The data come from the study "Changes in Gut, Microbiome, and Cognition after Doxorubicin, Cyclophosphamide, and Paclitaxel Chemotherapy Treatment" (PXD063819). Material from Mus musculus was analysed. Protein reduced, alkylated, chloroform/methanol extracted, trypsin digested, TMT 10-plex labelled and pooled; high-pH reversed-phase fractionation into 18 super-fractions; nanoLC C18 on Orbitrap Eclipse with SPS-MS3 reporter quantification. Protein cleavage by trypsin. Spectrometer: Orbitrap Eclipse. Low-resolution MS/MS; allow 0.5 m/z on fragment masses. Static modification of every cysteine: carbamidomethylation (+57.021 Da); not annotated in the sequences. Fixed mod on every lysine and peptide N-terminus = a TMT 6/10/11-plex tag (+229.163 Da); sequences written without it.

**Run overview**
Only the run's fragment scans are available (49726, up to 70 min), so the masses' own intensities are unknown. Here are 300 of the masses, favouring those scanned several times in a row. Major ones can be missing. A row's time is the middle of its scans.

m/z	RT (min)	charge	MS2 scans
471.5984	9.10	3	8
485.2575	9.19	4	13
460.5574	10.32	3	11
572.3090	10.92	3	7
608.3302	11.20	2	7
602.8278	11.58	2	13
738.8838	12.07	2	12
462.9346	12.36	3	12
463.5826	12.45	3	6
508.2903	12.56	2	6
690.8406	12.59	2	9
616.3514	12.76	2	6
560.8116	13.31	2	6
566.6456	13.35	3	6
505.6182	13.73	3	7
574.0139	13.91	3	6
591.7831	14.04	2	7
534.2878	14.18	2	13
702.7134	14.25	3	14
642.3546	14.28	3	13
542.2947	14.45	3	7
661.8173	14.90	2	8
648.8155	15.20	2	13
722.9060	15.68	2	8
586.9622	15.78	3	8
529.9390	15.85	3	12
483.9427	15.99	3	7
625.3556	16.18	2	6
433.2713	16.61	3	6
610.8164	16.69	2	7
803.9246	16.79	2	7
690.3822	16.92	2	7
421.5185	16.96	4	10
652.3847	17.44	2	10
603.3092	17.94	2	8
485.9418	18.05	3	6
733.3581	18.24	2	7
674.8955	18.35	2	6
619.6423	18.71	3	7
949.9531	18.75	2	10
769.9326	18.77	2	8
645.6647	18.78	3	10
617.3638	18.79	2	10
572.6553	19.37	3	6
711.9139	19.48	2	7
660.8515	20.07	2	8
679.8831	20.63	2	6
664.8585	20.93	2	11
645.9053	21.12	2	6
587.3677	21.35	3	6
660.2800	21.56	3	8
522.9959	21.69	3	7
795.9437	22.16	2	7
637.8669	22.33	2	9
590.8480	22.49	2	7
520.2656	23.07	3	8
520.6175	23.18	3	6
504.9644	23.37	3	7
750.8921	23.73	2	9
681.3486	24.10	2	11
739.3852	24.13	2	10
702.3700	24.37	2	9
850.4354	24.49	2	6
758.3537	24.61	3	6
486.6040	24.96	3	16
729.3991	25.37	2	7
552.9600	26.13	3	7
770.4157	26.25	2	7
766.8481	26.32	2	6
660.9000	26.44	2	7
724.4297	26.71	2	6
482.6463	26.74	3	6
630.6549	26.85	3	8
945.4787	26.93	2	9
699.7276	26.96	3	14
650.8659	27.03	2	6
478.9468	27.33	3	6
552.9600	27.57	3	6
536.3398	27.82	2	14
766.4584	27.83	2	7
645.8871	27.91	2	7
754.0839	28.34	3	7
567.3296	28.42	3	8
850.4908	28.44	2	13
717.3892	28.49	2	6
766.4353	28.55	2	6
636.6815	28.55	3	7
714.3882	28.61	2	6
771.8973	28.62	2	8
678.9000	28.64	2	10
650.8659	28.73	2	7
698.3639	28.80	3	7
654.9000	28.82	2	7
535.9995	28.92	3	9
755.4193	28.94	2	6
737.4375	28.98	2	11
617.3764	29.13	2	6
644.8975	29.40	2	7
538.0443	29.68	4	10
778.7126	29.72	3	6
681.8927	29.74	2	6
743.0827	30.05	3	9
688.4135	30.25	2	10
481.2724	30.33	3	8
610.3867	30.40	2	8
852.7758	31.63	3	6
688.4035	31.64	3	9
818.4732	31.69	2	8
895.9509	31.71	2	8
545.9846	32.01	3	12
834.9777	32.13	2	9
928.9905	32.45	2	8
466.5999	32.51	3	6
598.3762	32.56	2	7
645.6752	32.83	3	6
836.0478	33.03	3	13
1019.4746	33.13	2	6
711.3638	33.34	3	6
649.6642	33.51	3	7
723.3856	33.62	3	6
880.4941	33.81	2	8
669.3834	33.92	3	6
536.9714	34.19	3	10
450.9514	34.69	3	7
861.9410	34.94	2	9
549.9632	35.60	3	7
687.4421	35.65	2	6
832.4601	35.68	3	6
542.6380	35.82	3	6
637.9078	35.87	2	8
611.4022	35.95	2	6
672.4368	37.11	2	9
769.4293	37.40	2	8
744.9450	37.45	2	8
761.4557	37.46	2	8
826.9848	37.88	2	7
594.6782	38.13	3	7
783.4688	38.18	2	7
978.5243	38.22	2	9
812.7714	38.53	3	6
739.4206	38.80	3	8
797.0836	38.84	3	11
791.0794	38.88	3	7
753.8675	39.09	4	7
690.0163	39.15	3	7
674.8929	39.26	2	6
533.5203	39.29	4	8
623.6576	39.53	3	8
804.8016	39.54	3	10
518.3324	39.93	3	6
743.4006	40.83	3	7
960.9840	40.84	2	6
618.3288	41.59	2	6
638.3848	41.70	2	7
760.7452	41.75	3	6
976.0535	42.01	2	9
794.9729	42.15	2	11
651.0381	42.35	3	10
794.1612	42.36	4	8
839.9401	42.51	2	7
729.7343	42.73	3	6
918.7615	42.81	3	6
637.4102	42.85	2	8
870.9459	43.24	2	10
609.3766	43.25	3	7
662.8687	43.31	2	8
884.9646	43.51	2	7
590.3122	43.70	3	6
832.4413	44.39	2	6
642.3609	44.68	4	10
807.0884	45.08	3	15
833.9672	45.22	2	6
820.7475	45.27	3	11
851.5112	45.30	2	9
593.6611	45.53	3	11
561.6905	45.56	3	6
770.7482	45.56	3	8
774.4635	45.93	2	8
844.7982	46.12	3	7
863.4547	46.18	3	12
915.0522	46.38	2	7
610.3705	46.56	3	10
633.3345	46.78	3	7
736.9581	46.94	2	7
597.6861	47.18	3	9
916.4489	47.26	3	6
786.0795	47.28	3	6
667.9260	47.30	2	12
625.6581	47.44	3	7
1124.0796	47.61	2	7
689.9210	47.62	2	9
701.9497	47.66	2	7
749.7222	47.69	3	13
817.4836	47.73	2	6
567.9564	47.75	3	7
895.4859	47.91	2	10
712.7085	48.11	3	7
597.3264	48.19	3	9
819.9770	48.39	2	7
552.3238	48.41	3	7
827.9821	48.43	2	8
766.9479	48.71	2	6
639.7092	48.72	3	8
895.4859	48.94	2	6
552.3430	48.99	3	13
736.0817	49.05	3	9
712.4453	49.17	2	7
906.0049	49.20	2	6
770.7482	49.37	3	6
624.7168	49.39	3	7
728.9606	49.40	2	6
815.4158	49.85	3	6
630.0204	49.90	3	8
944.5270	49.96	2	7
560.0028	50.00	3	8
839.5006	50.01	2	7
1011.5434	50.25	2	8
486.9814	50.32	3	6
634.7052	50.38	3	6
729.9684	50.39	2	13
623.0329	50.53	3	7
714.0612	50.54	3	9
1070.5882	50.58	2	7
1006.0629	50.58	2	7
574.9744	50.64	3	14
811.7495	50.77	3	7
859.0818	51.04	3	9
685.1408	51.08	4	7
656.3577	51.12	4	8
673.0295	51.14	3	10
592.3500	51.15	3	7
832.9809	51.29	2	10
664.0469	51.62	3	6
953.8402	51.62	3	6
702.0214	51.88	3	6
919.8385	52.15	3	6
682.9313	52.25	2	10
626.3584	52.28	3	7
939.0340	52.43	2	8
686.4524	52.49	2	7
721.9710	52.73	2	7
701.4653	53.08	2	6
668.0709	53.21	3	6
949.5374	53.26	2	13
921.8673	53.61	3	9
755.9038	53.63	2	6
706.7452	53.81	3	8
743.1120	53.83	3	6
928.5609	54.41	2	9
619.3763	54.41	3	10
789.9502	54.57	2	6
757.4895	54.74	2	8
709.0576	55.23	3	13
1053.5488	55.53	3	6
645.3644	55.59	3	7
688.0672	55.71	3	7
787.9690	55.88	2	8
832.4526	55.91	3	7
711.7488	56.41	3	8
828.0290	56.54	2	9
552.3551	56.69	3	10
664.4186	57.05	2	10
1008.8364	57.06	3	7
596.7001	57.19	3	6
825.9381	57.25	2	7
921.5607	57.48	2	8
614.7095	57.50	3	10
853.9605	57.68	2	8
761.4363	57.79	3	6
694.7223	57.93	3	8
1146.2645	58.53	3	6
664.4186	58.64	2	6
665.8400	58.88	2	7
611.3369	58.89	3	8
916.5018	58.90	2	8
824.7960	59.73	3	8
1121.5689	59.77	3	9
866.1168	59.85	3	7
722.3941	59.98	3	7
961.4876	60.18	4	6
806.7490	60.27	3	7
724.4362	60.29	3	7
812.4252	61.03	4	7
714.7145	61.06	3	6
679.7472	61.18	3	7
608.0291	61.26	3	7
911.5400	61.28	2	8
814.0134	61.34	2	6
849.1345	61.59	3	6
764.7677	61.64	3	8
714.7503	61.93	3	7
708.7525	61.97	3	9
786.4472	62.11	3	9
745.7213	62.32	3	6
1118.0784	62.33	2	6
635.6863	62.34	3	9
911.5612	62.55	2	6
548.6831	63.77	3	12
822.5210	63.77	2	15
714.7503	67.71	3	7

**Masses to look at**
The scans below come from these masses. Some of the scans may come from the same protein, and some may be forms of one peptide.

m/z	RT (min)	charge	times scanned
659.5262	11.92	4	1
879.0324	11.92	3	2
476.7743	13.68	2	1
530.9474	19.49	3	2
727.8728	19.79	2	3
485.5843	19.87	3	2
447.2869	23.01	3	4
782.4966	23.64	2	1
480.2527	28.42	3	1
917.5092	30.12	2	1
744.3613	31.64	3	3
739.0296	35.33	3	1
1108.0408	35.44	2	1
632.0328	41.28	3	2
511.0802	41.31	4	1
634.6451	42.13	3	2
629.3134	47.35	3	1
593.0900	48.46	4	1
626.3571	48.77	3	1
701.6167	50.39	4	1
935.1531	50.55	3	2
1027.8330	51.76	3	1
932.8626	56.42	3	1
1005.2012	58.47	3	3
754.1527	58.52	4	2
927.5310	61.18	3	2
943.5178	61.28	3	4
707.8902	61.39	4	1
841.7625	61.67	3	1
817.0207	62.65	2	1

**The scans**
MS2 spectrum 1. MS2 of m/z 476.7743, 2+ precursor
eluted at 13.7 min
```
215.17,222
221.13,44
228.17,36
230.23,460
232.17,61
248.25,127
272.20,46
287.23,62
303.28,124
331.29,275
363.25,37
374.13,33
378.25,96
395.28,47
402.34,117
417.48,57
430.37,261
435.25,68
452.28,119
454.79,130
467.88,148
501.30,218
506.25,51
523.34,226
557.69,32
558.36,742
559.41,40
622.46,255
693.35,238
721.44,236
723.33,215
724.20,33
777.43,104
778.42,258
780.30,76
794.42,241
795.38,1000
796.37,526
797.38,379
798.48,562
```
Call: TVAGYGR
Match confidence: 0.99
Source protein: Ephrin type-B receptor 2 (Ephb2, P54763)
Explained peaks:
232.17	y2
395.28	y3
452.28	y4
523.34	y5
622.46	y6
331.29	b1
430.37	b2
501.30	b3
558.36	b4
721.44	b5
778.42	b6
215.17	y2-NH3
378.25	y3-NH3
435.25	y4-NH3
506.25	y5-NH3
303.28	a1
402.34	a2
467.88	parent-H2O++
559.41	b4 isotope

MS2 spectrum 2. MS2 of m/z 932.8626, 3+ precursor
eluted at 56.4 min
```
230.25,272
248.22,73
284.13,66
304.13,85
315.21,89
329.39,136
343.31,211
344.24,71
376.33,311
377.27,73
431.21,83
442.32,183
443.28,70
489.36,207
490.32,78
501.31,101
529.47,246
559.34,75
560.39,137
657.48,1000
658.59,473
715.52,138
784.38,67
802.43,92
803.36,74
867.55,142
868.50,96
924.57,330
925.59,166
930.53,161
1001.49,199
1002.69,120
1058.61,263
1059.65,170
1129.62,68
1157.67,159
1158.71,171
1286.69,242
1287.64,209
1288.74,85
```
Call: IVSWSQAGVEPSVM(ox)GVGPIPAIK
Match confidence: 0.99
Source protein: Acetyl-CoA acetyltransferase, cytosolic (Acat2, Q8CAY6)
Explained peaks:
376.33	y1
489.36	y2
560.39	y3
657.48	y4
329.39	y4++
867.55	y6
924.57	y7
343.31	b1
442.32	b2
529.47	b3
715.52	b4
802.43	b5
930.53	b6
1001.49	b7
1058.61	b8
1157.67	b9
1286.69	b10
784.38	b5-H2O
315.21	a1
1129.62	a9
501.31	a3 or b7++
377.27	y1 isotope
443.28	b2 isotope
490.32	y2 isotope
658.59	y4 isotope
868.50	y6 isotope
925.59	y7 isotope
1059.65	b8 isotope
1287.64	b10 isotope

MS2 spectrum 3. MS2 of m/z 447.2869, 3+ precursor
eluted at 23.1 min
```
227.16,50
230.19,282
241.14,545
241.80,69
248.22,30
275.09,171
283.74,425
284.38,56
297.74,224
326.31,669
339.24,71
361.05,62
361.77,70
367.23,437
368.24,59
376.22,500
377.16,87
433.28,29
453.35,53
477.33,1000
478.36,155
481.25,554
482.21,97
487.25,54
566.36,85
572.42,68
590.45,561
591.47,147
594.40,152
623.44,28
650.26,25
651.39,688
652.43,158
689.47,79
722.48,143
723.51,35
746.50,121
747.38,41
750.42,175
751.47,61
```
Call: HNLGVLTK
Match confidence: 0.99
Source protein: H-2 class II histocompatibility antigen, A-B alpha chain (H2-Aa, P14434)
Explained peaks:
376.22	y1
477.33	y2
590.45	y3
689.47	y4
746.50	y5
487.25	y7++
367.23	b1
481.25	b2
241.14	b2++
594.40	b3
297.74	b3++
651.39	b4
326.31	b4++
750.42	b5
572.42	y3-H2O
339.24	a1
453.35	a2
566.36	a3
368.24	b1 isotope
377.16	y1 isotope
478.36	y2 isotope
482.21	b2 isotope
591.47	y3 isotope
652.43	b4 isotope
747.38	y5 isotope
751.47	b5 isotope

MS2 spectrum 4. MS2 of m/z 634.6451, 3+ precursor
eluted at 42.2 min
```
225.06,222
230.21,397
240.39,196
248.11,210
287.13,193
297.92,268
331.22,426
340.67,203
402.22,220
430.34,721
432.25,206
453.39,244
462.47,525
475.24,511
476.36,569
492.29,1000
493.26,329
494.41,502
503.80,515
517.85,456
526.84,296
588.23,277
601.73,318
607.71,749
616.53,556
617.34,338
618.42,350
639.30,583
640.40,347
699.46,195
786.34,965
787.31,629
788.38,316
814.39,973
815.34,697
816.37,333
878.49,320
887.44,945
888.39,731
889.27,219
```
Call: TVWM(ox)DHTFFPGYR
Match confidence: 0.99
Source protein: Xanthine dehydrogenase/oxidase (Xdh, Q00519)
Explained peaks:
492.29	y4
639.30	y5
887.44	y7
331.22	b1
430.34	b2
616.53	b3
878.49	b5
402.22	a2
786.34	y12++ or y6
493.26	y4 isotope

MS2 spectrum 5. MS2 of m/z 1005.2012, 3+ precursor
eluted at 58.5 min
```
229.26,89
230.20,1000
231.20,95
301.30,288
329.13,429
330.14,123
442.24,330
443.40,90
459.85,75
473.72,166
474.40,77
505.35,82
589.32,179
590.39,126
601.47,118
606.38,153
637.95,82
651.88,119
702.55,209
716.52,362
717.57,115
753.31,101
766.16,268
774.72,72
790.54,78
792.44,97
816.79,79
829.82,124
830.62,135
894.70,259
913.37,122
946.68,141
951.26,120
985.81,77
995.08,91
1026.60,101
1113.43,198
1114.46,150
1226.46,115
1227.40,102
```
Call: VLFKPGTTEVQELSLCFGGMADR
Match confidence: 0.99
Source protein: Xanthine dehydrogenase/oxidase (Xdh, Q00519)
Explained peaks:
606.38	y6
753.31	y7
913.37	y8
1113.43	y10
1226.46	y11
329.13	b1
442.24	b2
589.32	b3
946.68	b4
473.72	b4++
601.47	b7++
651.88	b8++
716.52	b9++
766.16	b10++
829.82	b11++
894.70	b12++
951.26	b13++
301.30	a1
1026.60	b5-NH3 or y9
443.40	b2 isotope
1114.46	y10 isotope
1227.40	y11 isotope

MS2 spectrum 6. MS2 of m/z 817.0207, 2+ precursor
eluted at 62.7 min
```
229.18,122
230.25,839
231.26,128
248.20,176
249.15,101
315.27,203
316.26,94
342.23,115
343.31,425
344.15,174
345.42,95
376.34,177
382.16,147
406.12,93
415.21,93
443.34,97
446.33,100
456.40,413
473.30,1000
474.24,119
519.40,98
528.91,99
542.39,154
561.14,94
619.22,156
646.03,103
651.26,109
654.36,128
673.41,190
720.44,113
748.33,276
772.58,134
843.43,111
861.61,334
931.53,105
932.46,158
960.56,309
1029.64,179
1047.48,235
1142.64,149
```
Call: LLYELVSIPK
Match confidence: 0.99
Source protein: Proteasome activator complex subunit 4 (Psme4, Q5SSW2)
Explained peaks:
376.34	y1
473.30	y2
673.41	y4
772.58	y5
443.34	y6++
646.03	y9++
343.31	b1
456.40	b2
619.22	b3
748.33	b4
861.61	b5
960.56	b6
1047.48	b7
843.43	b5-H2O
1029.64	b7-H2O
1142.64	b8-H2O
315.27	a1
720.44	a4
474.24	y2 isotope

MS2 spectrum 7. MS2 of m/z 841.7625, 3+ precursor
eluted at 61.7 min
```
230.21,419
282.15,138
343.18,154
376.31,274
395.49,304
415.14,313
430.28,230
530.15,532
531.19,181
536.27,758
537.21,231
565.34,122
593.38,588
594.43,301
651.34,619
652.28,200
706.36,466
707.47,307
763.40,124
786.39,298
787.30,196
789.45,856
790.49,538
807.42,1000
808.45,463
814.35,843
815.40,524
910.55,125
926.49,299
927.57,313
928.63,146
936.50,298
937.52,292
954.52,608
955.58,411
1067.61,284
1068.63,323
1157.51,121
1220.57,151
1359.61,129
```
Call: LSYLTFIPSDDDIYDCK
Match confidence: 0.99
Source protein: H-2 class II histocompatibility antigen, A-B alpha chain (H2-Aa, P14434) (or a close relative)
Explained peaks:
376.31	y1
536.27	y2
651.34	y3
814.35	y4
927.57	y5
1157.51	y7
1359.61	y9
343.18	b1
430.28	b2
593.38	b3
706.36	b4
807.42	b5
954.52	b6
1067.61	b7
789.45	b5-H2O
936.50	b6-H2O
565.34	a3
926.49	a6
537.21	y2 isotope
594.43	b3 isotope
652.28	y3 isotope
790.49	b5-H2O isotope
808.45	b5 isotope
815.40	y4 isotope
928.63	y5 isotope
955.58	b6 isotope

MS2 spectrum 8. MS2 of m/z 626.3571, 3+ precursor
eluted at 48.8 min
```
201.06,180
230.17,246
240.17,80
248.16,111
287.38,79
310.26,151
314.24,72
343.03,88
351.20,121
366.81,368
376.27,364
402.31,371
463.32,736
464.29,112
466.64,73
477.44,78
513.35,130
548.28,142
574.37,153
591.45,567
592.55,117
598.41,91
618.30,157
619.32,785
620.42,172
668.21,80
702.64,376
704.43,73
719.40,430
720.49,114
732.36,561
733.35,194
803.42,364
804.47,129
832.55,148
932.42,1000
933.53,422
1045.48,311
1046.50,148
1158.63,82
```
Call: SCAAIAELLQQSK
Match confidence: 0.99
Source protein: Proteasome activator complex subunit 4 (Psme4, Q5SSW2)
Explained peaks:
376.27	y1
463.32	y2
591.45	y3
719.40	y4
832.55	y5
548.28	b3
619.32	b4
310.26	b4++
732.36	b5
366.81	b5++
803.42	b6
402.31	b6++
932.42	b7
466.64	b7++
1045.48	b8
1158.63	b9
574.37	y3-NH3
704.43	a5
464.29	y2 isotope
592.55	y3 isotope
620.42	b4 isotope
720.49	y4 isotope
733.35	b5 isotope
804.47	b6 isotope
933.53	b7 isotope
1046.50	b8 isotope

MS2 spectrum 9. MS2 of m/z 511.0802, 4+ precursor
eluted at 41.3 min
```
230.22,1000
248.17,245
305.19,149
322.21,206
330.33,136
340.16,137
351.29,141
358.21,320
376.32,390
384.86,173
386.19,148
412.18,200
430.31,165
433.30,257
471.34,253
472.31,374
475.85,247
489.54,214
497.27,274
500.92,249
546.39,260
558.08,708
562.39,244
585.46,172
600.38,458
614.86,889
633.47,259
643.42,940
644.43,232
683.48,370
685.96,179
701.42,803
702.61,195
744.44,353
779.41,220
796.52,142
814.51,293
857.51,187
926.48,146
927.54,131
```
Call: QLETILNKPGLK
Match confidence: 0.99
Source protein: 3-alpha-hydroxysteroid dehydrogenase type 1 (Akr1c14, Q91WT7)
Explained peaks:
376.32	y1
546.39	y3
643.42	y4
322.21	y4++
500.92	y5++
558.08	y6++
614.86	y7++
562.39	y11+++
358.21	b1
471.34	b2
600.38	b3
701.42	b4
814.51	b5
472.31	y2-NH3
683.48	b4-H2O
796.52	b5-H2O
330.33	a1
644.43	y4 isotope
702.61	b4 isotope

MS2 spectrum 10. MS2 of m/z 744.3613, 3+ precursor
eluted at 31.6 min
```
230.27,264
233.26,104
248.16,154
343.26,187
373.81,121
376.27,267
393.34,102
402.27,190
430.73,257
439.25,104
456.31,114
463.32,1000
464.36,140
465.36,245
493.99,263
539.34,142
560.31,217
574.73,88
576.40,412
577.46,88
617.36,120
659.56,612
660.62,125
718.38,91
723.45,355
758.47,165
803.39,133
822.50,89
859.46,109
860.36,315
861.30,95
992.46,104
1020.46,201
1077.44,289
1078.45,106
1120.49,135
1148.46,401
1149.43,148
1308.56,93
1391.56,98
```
Call: LGCGEGGCGACTVM(ox)ISK
Match confidence: 0.99
Source protein: Xanthine dehydrogenase/oxidase (Xdh, Q00519)
Explained peaks:
376.27	y1
463.32	y2
576.40	y3
723.45	y4
822.50	y5
343.26	b1
560.31	b3
617.36	b4
373.81	b5++
803.39	b6
402.27	b6++
860.36	b7
430.73	b7++
1020.46	b8
1077.44	b9
539.34	b9++
1148.46	b10
574.73	b10++
1308.56	b11
1391.56	b12-H2O
718.38	a5
464.36	y2 isotope
577.46	y3 isotope
861.30	b7 isotope
1078.45	b9 isotope
1149.43	b10 isotope

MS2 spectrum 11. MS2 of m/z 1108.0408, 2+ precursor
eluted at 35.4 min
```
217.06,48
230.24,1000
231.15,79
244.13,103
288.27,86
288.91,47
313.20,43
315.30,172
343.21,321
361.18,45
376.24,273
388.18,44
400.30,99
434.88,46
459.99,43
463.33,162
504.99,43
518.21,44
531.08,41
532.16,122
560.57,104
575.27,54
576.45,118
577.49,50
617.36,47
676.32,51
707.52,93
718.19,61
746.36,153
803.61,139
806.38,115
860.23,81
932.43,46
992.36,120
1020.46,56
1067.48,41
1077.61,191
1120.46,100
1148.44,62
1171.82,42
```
Against scan 10, this peptide measures about 16.00 Da lighter. Shared peaks include scan 10's b6, b7, b8, b9, b10, y1, y2 and y3. Moved by the same mass: scan 10's y4 to 707.52, y5 to 806.38.
Call: LGCGEGGCGACTVMISK
Match confidence: 0.99
Source protein: Xanthine dehydrogenase/oxidase (Xdh, Q00519)
Explained peaks:
376.24	y1
463.33	y2
576.45	y3
707.52	y4
806.38	y5
1067.48	y7
343.21	b1
400.30	b2
560.57	b3
617.36	b4
746.36	b5
803.61	b6
860.23	b7
1020.46	b8
1077.61	b9
1148.44	b10
315.30	a1
532.16	a3
718.19	a5
1120.46	a10 or y8-H2O
577.49	y3 isotope

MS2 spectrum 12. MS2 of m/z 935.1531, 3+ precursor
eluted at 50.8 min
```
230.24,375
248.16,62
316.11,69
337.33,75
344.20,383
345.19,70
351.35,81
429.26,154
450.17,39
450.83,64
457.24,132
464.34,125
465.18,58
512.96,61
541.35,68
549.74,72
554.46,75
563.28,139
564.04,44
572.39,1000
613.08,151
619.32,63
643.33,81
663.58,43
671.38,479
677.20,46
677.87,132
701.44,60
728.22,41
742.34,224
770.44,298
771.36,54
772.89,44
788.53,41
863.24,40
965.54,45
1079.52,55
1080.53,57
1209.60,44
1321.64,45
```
Call: NKPEPTVEEIENAFQGNLCR
Match confidence: 0.99
Source protein: Xanthine dehydrogenase/oxidase (Xdh, Q00519)
Explained peaks:
619.32	y5
965.54	y8
1079.52	y9
1321.64	y11
344.20	b1
701.44	b2
351.35	b2++
464.34	b4++
512.96	b5++
563.28	b6++
613.08	b7++
677.87	b8++
742.34	b9++
863.24	b11++
316.11	a1
770.44	a3

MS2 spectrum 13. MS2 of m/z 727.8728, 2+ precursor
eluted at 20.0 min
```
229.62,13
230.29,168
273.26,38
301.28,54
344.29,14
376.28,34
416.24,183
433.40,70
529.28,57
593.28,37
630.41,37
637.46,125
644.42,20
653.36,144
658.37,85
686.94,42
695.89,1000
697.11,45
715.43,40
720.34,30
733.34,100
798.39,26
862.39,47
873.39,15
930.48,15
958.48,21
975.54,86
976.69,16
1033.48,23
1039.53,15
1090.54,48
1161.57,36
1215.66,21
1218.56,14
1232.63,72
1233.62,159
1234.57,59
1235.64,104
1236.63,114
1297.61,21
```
Call: ADLEGM(ox)CGK
Match confidence: 0.99
Source protein: Xanthine dehydrogenase/oxidase (Xdh, Q00519)
Explained peaks:
376.28	y1
433.40	y2
593.28	y3
1039.53	y7
301.28	b1
416.24	b2
529.28	b3
658.37	b4
715.43	b5
862.39	b6
273.26	a1
630.41	a4

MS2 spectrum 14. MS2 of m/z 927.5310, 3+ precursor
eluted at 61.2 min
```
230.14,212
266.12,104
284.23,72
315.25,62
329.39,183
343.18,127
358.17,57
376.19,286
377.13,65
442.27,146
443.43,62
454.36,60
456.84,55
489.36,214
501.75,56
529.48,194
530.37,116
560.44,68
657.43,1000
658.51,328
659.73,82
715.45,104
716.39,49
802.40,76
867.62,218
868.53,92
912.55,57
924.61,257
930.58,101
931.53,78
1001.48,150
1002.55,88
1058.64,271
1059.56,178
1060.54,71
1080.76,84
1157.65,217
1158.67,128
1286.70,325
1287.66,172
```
Against scan 2, this peptide measures about 15.99 Da lighter. The peaks in common include that scan's b10, y1, y2, y3, y4, y4++, y6 and y7.
Call: IVSWSQAGVEPSVMGVGPIPAIK
Match confidence: 0.99
Source protein: Acetyl-CoA acetyltransferase, cytosolic (Acat2, Q8CAY6)
Explained peaks:
376.19	y1
489.36	y2
560.44	y3
657.43	y4
329.39	y4++
867.62	y6
924.61	y7
1080.76	y9
343.18	b1
442.27	b2
529.48	b3
715.45	b4
802.40	b5
930.58	b6
1001.48	b7
1058.64	b8
1157.65	b9
1286.70	b10
912.55	b6-H2O
315.25	a1
377.13	y1 isotope
658.51	y4 isotope
716.39	b4 isotope
868.53	y6 isotope
1002.55	b7 isotope
1059.56	b8 isotope
1158.67	b9 isotope
1287.66	b10 isotope

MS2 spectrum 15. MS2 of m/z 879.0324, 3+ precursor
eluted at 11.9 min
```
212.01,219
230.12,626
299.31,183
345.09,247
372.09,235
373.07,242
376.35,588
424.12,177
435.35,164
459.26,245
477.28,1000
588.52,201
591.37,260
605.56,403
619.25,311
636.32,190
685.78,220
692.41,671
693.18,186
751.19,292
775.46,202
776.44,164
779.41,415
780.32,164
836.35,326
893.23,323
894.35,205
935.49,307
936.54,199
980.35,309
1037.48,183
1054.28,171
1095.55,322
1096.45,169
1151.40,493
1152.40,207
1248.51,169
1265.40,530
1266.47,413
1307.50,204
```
Call: DGGCCGGSGNNPNCCM(ox)SQTK
Match confidence: 0.99
Source protein: Xanthine dehydrogenase/oxidase (Xdh, Q00519)
Explained peaks:
376.35	y1
477.28	y2
605.56	y3
692.41	y4
685.78	y9++
345.09	b1
459.26	b3
230.12	b3++
619.25	b4
779.41	b5
836.35	b6
893.23	b7
980.35	b8
1037.48	b9
1151.40	b10
1265.40	b11
780.32	b5 isotope
894.35	b7 isotope
1152.40	b10 isotope
1266.47	b11 isotope

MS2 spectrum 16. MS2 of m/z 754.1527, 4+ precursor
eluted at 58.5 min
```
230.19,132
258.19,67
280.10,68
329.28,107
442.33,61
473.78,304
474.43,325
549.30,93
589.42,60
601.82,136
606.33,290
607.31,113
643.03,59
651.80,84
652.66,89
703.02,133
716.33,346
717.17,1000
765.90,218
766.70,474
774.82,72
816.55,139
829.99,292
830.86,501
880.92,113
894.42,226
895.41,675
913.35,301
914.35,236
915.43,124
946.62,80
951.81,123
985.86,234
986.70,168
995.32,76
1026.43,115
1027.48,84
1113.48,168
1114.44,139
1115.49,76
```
The same neutral mass as scan 5, in a different charge state and at about the same time. Shared peaks include that scan's b8++, b9++, b10++, b11++, b12++, y6, y8 and y10.
Call: VLFKPGTTEVQELSLCFGGMADR
Match confidence: 0.99
Source protein: Xanthine dehydrogenase/oxidase (Xdh, Q00519)
Explained peaks:
549.30	y5
606.33	y6
913.35	y8
1026.43	y9
1113.48	y10
329.28	b1
442.33	b2
589.42	b3
946.62	b4
473.78	b4++
601.82	b7++
651.80	b8++
716.33	b9++
765.90	b10++
829.99	b11++
894.42	b12++
985.86	y18++ or b14-H2O++
607.31	y6 isotope
1027.48	y9 isotope
1114.44	y10 isotope

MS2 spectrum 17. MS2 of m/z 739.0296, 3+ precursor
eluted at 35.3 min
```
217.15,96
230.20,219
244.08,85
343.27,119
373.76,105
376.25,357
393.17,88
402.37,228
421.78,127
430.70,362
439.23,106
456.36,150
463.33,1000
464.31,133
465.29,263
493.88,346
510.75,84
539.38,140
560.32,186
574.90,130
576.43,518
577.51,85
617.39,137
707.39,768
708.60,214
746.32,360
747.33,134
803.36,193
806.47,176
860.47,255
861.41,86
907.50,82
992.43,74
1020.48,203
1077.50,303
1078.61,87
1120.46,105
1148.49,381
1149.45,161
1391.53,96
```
Same neutral mass as scan 11, at another charge and at about the same time. Recurring here: scan 11's b8, b9, b10, y1, y2, y3, y4 and y5.
Call: LGCGEGGCGACTVMISK
Match confidence: 0.99
Source protein: Xanthine dehydrogenase/oxidase (Xdh, Q00519)
Explained peaks:
376.25	y1
463.33	y2
576.43	y3
707.39	y4
806.47	y5
907.50	y6
343.27	b1
560.32	b3
617.39	b4
746.32	b5
373.76	b5++
803.36	b6
402.37	b6++
860.47	b7
430.70	b7++
1020.48	b8
510.75	b8++
1077.50	b9
539.38	b9++
1148.49	b10
574.90	b10++
1391.53	b12-H2O
992.43	a8
464.31	y2 isotope
577.51	y3 isotope
747.33	b5 isotope
861.41	b7 isotope
1078.61	b9 isotope
1149.45	b10 isotope

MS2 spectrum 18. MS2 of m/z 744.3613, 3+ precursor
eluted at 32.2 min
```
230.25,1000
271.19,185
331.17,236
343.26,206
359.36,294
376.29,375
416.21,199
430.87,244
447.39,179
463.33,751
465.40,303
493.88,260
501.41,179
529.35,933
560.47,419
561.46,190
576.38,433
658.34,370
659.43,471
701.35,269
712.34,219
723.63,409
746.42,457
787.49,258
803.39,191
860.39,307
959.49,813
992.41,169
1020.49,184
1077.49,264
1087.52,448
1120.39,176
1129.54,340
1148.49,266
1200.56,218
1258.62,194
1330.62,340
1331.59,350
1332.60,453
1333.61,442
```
The same precursor as scan 10. The peaks in common include scan 10's b7++, b8, b9, b10, y1, y2, y3 and y4.
Call: LGCGEGGCGACTVM(ox)ISK
Match confidence: 0.99
Source protein: Xanthine dehydrogenase/oxidase (Xdh, Q00519)
Explained peaks:
376.29	y1
463.33	y2
576.38	y3
723.63	y4
343.26	b1
560.47	b3
746.42	b5
803.39	b6
860.39	b7
430.87	b7++
1020.49	b8
1077.49	b9
1148.49	b10
359.36	y1-NH3
561.46	b3 isotope

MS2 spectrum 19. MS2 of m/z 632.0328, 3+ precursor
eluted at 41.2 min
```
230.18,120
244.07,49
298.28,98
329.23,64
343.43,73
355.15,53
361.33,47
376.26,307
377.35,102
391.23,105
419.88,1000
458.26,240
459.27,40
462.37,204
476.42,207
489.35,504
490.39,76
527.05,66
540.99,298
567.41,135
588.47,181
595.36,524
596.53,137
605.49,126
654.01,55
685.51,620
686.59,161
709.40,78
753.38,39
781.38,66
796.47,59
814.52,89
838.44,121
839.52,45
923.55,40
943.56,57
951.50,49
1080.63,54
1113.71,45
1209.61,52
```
Call: VEHWGLEEPVLK
Match confidence: 0.99
Source protein: H-2 class II histocompatibility antigen, A-B alpha chain (H2-Aa, P14434) (or a close relative)
Explained peaks:
376.26	y1
489.35	y2
588.47	y3
685.51	y4
343.43	y4++
814.52	y5
943.56	y6
1113.71	y8
329.23	b1
458.26	b2
595.36	b3
298.28	b3++
781.38	b4
391.23	b4++
838.44	b5
419.88	b5++
951.50	b6
476.42	b6++
1080.63	b7
540.99	b7++
1209.61	b8
605.49	b8++
654.01	b9++
796.47	y5-H2O
567.41	a3
753.38	a4
377.35	y1 isotope
459.27	b2 isotope
490.39	y2 isotope
596.53	b3 isotope
686.59	y4 isotope
839.52	b5 isotope

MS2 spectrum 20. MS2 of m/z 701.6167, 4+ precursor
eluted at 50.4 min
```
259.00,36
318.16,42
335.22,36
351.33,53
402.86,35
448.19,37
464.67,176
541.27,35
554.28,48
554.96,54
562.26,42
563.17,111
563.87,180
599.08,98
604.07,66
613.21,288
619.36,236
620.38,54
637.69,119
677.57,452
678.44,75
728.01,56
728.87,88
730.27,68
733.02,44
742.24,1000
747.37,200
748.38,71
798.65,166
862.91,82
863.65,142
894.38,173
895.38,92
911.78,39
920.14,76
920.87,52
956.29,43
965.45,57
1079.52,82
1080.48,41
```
Same neutral mass as scan 12, in a different charge state and at about the same time. The peaks in common include that scan's b6++, b7++, b8++, b9++, b11++, y5, y8 and y9.
Call: NKPEPTVEEIENAFQGNLCR
Match confidence: 0.99
Source protein: Xanthine dehydrogenase/oxidase (Xdh, Q00519)
Explained peaks:
335.22	y2
448.19	y3
562.26	y4
619.36	y5
747.37	y6
894.38	y7
965.45	y8
1079.52	y9
351.33	b2++
464.67	b4++
563.17	b6++
613.21	b7++
677.57	b8++
742.24	b9++
862.91	b11++
920.14	b12++
318.16	y2-NH3
730.27	y6-NH3
798.65	b10++ or b3
620.38	y5 isotope
748.38	y6 isotope
895.38	y7 isotope
1080.48	y9 isotope

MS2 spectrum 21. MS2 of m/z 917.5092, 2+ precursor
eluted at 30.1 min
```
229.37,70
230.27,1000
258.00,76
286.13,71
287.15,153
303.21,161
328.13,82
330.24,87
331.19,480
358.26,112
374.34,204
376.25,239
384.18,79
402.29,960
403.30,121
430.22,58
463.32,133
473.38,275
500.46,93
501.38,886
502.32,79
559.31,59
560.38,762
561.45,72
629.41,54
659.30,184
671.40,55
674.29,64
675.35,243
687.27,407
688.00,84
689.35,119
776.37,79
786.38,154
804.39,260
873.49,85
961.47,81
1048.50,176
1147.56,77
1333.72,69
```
Call: TAVWVSGSQEPSK
Match confidence: 0.99
Source protein: Endothelial protein C receptor (Procr, Q64695)
Explained peaks:
376.25	y1
463.32	y2
560.38	y3
689.35	y4
961.47	y7
1048.50	y8
1147.56	y9
1333.72	y10
331.19	b1
402.29	b2
501.38	b3
687.27	b4
786.38	b5
873.49	b6
358.26	y1-H2O
671.40	y4-H2O
384.18	b2-H2O
303.21	a1
374.34	a2
473.38	a3
659.30	a4
403.30	b2 isotope
502.32	b3 isotope
561.45	y3 isotope

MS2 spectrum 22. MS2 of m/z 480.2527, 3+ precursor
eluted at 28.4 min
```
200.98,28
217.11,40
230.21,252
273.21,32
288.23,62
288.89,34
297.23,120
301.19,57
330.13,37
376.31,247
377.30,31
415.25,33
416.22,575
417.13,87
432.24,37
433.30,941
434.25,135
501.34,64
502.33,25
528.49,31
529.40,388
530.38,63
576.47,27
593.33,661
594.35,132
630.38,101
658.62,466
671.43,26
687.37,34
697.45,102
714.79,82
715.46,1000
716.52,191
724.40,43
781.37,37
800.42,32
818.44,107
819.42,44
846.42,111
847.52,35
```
Relative to scan 13, the neutral mass is about 15.99 Da lighter. Recurring here: that scan's b1, b2, b3, b5, y1, y2 and y3. Shifted by that mass: scan 13's b6 to 846.42.
Call: ADLEGMCGK
Match confidence: 0.99
Source protein: Xanthine dehydrogenase/oxidase (Xdh, Q00519)
Explained peaks:
376.31	y1
433.30	y2
593.33	y3
297.23	y3++
724.40	y4
781.37	y5
301.19	b1
416.22	b2
529.40	b3
715.46	b5
846.42	b6
697.45	b5-H2O
273.21	a1
501.34	a3
630.38	a4
818.44	a6
377.30	y1 isotope
417.13	b2 isotope
434.25	y2 isotope
530.38	b3 isotope
594.35	y3 isotope
716.52	b5 isotope
847.52	b6 isotope

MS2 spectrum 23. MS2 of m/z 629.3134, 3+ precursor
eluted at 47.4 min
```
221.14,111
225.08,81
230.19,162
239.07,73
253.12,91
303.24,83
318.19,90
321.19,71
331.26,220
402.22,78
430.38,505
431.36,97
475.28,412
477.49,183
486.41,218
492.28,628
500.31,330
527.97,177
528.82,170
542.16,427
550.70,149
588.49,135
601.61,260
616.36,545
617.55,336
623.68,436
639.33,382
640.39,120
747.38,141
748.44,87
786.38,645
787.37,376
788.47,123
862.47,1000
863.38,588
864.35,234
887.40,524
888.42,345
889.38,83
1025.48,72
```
Against scan 4, the neutral mass is about 16.00 Da lighter. The peaks in common include scan 4's b1, b2, b3, y4, y5 and y7. Shifted by that mass: scan 4's b5 to 862.47.
Call: TVWMDHTFFPGYR
Match confidence: 0.99
Source protein: Xanthine dehydrogenase/oxidase (Xdh, Q00519)
Explained peaks:
492.28	y4
639.33	y5
786.38	y6
887.40	y7
486.41	y11+++
331.26	b1
430.38	b2
616.36	b3
747.38	b4
862.47	b5
500.31	b6++
550.70	b7++
321.19	y2-NH3
475.28	y4-NH3
303.24	a1
402.22	a2
623.68	parent-H2O+++
431.36	b2 isotope
640.39	y5 isotope
748.44	b4 isotope
787.37	y6 isotope
863.38	b5 isotope
888.42	y7 isotope

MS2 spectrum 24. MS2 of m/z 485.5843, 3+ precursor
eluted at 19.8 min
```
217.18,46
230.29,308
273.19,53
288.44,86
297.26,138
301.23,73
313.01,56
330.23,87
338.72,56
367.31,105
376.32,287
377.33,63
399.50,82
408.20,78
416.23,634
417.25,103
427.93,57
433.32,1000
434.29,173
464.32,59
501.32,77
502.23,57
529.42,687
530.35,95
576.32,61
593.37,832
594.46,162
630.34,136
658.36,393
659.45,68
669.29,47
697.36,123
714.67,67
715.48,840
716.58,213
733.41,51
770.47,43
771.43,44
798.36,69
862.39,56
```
Same neutral mass as scan 13, at another charge and at about the same time. Shared peaks include scan 13's b2, b3, b4, b5, b6, y1, y2 and y3.
Call: ADLEGM(ox)CGK
Match confidence: 0.99
Source protein: Xanthine dehydrogenase/oxidase (Xdh, Q00519)
Explained peaks:
376.32	y1
433.32	y2
217.18	y2++
593.37	y3
297.26	y3++
399.50	y5++
301.23	b1
416.23	b2
529.42	b3
658.36	b4
715.48	b5
862.39	b6
576.32	y3-NH3
697.36	b5-H2O
273.19	a1
501.32	a3
377.33	y1 isotope
417.25	b2 isotope
434.29	y2 isotope
530.35	b3 isotope
594.46	y3 isotope
659.45	b4 isotope
716.58	b5 isotope

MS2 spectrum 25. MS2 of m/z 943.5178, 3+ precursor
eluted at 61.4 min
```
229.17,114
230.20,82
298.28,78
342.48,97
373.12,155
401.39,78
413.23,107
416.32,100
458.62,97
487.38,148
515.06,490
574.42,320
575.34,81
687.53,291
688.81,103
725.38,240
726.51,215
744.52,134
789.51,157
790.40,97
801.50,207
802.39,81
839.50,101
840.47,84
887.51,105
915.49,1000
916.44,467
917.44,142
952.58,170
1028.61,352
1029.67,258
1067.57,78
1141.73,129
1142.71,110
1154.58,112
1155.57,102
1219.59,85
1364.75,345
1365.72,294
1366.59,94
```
Call: SVASIGGNIITASPISDLNPVLM(ox)ASR
Match confidence: 0.90
Source protein: Xanthine dehydrogenase/oxidase (Xdh, Q00519)
Explained peaks:
789.51	y7
416.32	b2
487.38	b3
574.42	b4
687.53	b5
744.52	b6
801.50	b7
401.39	b7++
915.49	b8
1028.61	b9
515.06	b9++
1141.73	b10
790.40	y7 isotope
802.39	b7 isotope
916.44	b8 isotope
1029.67	b9 isotope
1142.71	b10 isotope

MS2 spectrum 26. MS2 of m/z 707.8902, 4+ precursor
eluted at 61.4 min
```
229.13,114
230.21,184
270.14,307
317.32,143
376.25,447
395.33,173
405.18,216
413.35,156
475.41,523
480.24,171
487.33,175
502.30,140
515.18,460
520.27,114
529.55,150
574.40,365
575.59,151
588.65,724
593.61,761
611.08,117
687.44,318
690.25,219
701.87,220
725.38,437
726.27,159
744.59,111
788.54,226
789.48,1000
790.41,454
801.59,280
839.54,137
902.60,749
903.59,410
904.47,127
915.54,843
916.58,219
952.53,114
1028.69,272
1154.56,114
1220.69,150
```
The same neutral mass as scan 25, at another charge and at about the same time. Shared peaks include that scan's b3, b4, b5, b6, b7, b8, b9 and y7.
Call: SVASIGGNIITASPISDLNPVLM(ox)ASR
Match confidence: 0.90
Source protein: Xanthine dehydrogenase/oxidase (Xdh, Q00519)
Explained peaks:
480.24	y4
789.48	y7
395.33	y7++
317.32	b1
487.33	b3
574.40	b4
687.44	b5
744.59	b6
801.59	b7
915.54	b8
1028.69	b9
575.59	b4 isotope
790.41	y7 isotope
916.58	b8 isotope

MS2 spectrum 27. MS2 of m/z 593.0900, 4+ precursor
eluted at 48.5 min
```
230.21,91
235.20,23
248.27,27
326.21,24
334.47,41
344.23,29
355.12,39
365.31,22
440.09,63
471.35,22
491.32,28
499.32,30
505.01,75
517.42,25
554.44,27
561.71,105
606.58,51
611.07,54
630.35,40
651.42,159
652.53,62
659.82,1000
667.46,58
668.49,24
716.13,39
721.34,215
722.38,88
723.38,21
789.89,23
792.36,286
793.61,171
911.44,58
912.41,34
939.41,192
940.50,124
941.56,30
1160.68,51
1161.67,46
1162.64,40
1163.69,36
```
Call: NFDDAFLPVLKPHLER
Match confidence: 0.99
Source protein: Proteasome activator complex subunit 4 (Psme4, Q5SSW2)
Explained peaks:
554.44	y4
651.42	y5
326.21	y5++
505.01	y6++
561.71	y7++
611.07	y8++
659.82	y9++
716.13	y10++
344.23	b1
491.32	b2
721.34	b4
792.36	b5
939.41	b6
911.44	a6
652.53	y5 isotope
722.38	b4 isotope
940.50	b6 isotope

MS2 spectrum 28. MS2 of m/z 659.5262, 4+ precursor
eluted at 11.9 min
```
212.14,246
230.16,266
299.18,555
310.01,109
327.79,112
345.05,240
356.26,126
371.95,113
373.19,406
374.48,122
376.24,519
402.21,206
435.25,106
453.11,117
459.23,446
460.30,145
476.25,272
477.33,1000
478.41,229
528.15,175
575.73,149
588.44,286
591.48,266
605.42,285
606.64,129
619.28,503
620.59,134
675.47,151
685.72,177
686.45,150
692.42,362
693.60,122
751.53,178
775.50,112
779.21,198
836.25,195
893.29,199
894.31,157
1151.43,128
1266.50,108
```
Same neutral mass as scan 15, in a different charge state and at about the same time. Shared peaks include that scan's b6, b7, b10, y1, y2, y3, y4 and y9++.
Call: DGGCCGGSGNNPNCCM(ox)SQTK
Match confidence: 0.99
Source protein: Xanthine dehydrogenase/oxidase (Xdh, Q00519)
Explained peaks:
376.24	y1
477.33	y2
605.42	y3
692.42	y4
685.72	y9++
345.05	b1
402.21	b2
459.23	b3
619.28	b4
779.21	b5
836.25	b6
893.29	b7
1151.43	b10
588.44	y3-NH3
675.47	y4-NH3
230.16	b3++ or y2-H2O++
478.41	y2 isotope
693.60	y4 isotope

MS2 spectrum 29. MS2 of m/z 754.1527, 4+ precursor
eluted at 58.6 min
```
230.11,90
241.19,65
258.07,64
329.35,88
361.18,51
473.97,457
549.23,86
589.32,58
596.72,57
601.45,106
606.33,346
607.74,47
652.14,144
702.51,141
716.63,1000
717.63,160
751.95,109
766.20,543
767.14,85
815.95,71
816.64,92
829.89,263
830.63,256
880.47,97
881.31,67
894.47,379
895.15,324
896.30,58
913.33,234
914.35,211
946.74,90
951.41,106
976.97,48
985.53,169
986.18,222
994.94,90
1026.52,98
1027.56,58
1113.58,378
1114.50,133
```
Same precursor as scan 16 and at about the same time. The peaks in common include scan 16's b10++, b11++, b12++, y5, y6, y8, y9 and y10.
Call: VLFKPGTTEVQELSLCFGGMADR
Match confidence: 0.99
Source protein: Xanthine dehydrogenase/oxidase (Xdh, Q00519)
Explained peaks:
361.18	y3
549.23	y5
606.33	y6
913.33	y8
1026.52	y9
1113.58	y10
986.18	y18++
329.35	b1
946.74	b4
473.97	b4++
601.45	b7++
652.14	b8++
716.63	b9++
766.20	b10++
829.89	b11++
894.47	b12++
951.41	b13++
994.94	b14++
976.97	y18-H2O++
1027.56	y9 isotope
1114.50	y10 isotope

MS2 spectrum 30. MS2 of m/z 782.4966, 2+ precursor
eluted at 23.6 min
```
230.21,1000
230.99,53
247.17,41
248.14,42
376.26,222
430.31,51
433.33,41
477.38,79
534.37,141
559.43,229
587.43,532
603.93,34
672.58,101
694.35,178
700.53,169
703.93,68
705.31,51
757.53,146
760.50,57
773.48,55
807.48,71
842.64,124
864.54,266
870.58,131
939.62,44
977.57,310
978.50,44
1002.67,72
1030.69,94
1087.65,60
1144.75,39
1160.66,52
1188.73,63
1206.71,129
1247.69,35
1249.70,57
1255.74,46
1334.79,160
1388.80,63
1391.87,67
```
Call: KLGLCGTK
Match confidence: 0.99
Source protein: Xanthine dehydrogenase/oxidase (Xdh, Q00519)
Explained peaks:
376.26	y1
477.38	y2
534.37	y3
694.35	y4
807.48	y5
864.54	y6
977.57	y7
587.43	b1
700.53	b2
757.53	b3
870.58	b4
1030.69	b5
1087.65	b6
1188.73	b7
559.43	a1
672.58	a2
842.64	a4
1002.67	a5
1160.66	a7
773.48	parent-H2O++
978.50	y7 isotope

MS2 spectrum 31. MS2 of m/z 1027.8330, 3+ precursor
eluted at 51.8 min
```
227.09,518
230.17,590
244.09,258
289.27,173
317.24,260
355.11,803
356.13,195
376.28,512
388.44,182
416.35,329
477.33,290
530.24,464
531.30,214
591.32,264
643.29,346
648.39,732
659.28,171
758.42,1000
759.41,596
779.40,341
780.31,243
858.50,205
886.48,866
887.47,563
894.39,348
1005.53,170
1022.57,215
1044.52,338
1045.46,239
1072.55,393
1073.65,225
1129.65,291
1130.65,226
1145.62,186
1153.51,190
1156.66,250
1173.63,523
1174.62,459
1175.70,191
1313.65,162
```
Call: SVNLDQWTPEQIQCMQDMGNTK
Match confidence: 0.99
Source protein: Stromal membrane-associated protein 1 (Smap1, Q91VZ6)
Explained peaks:
376.28	y1
477.33	y2
591.32	y3
648.39	y4
779.40	y5
894.39	y6
1022.57	y7
1153.51	y8
1313.65	y9
1005.53	y15++
317.24	b1
416.35	b2
530.24	b3
643.29	b4
758.42	b5
886.48	b6
1072.55	b7
1173.63	b8
1156.66	b8-NH3
289.27	a1
858.50	a6
1044.52	a7
1145.62	a8
531.30	b3 isotope
759.41	b5 isotope
887.47	b6 isotope
1073.65	b7 isotope
1174.62	b8 isotope

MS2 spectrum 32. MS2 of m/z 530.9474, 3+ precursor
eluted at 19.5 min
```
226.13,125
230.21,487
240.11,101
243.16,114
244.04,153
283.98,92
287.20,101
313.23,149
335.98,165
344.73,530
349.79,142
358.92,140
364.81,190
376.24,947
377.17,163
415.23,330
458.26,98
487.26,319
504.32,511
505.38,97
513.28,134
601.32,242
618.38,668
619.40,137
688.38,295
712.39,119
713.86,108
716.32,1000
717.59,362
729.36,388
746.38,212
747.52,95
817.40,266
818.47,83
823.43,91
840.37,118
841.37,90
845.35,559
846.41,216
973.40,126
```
Call: GQDWEQNQK
Match confidence: 0.99
Source protein: Deaminated glutathione amidase (Nit1, Q8VDK1)
Explained peaks:
376.24	y1
504.32	y2
618.38	y3
746.38	y4
287.20	b1
415.23	b2
716.32	b4
358.92	b4++
845.35	b5
973.40	b6
487.26	b6++
601.32	y3-NH3
513.28	b3-NH3
349.79	b4-H2O++
377.17	y1 isotope
505.38	y2 isotope
619.40	y3 isotope
747.52	y4 isotope
846.41	b5 isotope

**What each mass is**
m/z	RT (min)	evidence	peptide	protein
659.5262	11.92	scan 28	DGGCCGGSGNNPNCCM(ox)SQTK	Xdh
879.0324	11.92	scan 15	DGGCCGGSGNNPNCCM(ox)SQTK	Xdh
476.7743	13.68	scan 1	TVAGYGR	Ephb2
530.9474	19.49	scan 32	GQDWEQNQK	Nit1
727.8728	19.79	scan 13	ADLEGM(ox)CGK	Xdh
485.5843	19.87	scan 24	ADLEGM(ox)CGK	Xdh
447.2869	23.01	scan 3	HNLGVLTK	H2-Aa
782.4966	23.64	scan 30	KLGLCGTK	Xdh
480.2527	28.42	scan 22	ADLEGMCGK	Xdh
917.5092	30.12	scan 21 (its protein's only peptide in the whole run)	TAVWVSGSQEPSK	Procr (rests on one peptide)
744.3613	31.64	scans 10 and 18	LGCGEGGCGACTVM(ox)ISK	Xdh
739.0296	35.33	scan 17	LGCGEGGCGACTVMISK	Xdh
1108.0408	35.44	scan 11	LGCGEGGCGACTVMISK	Xdh
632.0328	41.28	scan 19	VEHWGLEEPVLK	H2-Aa (or a close relative)
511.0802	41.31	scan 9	QLETILNKPGLK	Akr1c14
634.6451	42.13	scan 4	TVWM(ox)DHTFFPGYR	Xdh
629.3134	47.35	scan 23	TVWMDHTFFPGYR	Xdh
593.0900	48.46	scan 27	NFDDAFLPVLKPHLER	Psme4
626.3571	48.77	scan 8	SCAAIAELLQQSK	Psme4
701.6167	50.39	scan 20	NKPEPTVEEIENAFQGNLCR	Xdh
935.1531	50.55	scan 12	NKPEPTVEEIENAFQGNLCR	Xdh
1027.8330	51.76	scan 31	SVNLDQWTPEQIQCMQDMGNTK	Smap1
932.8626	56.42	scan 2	IVSWSQAGVEPSVM(ox)GVGPIPAIK	Acat2
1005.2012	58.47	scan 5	VLFKPGTTEVQELSLCFGGMADR	Xdh
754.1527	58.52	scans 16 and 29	VLFKPGTTEVQELSLCFGGMADR	Xdh
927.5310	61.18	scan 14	IVSWSQAGVEPSVMGVGPIPAIK	Acat2
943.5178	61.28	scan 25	SVASIGGNIITASPISDLNPVLM(ox)ASR	Xdh
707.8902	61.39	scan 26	SVASIGGNIITASPISDLNPVLM(ox)ASR	Xdh
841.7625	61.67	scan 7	LSYLTFIPSDDDIYDCK	H2-Aa (or a close relative)
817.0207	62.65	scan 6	LLYELVSIPK	Psme4

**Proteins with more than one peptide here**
- Scans 3, 7 and 19: 3 peptides of H-2 class II histocompatibility antigen, A-B alpha chain (H2-Aa, P14434). These scans cover residues 95-102 and 175-203 of its 256 residues. 2 of the peptides could also come from a close relative.
- Scans 4, 5, 10, 11, 12, 13, 15, 16, 17, 18, 20, 22, 23, 24, 25, 26, 28, 29 and 30: 8 peptides of Xanthine dehydrogenase/oxidase (Xdh, Q00519). These scans cover residues 36-60, 132-151, 168-187, 346-371, 384-396, 442-464 and 532-540 of its 1335 residues.
- Scans 6, 8 and 27: 3 peptides of Proteasome activator complex subunit 4 (Psme4, Q5SSW2). These scans cover residues 101-110, 1099-1111 and 1351-1366 of its 1843 residues.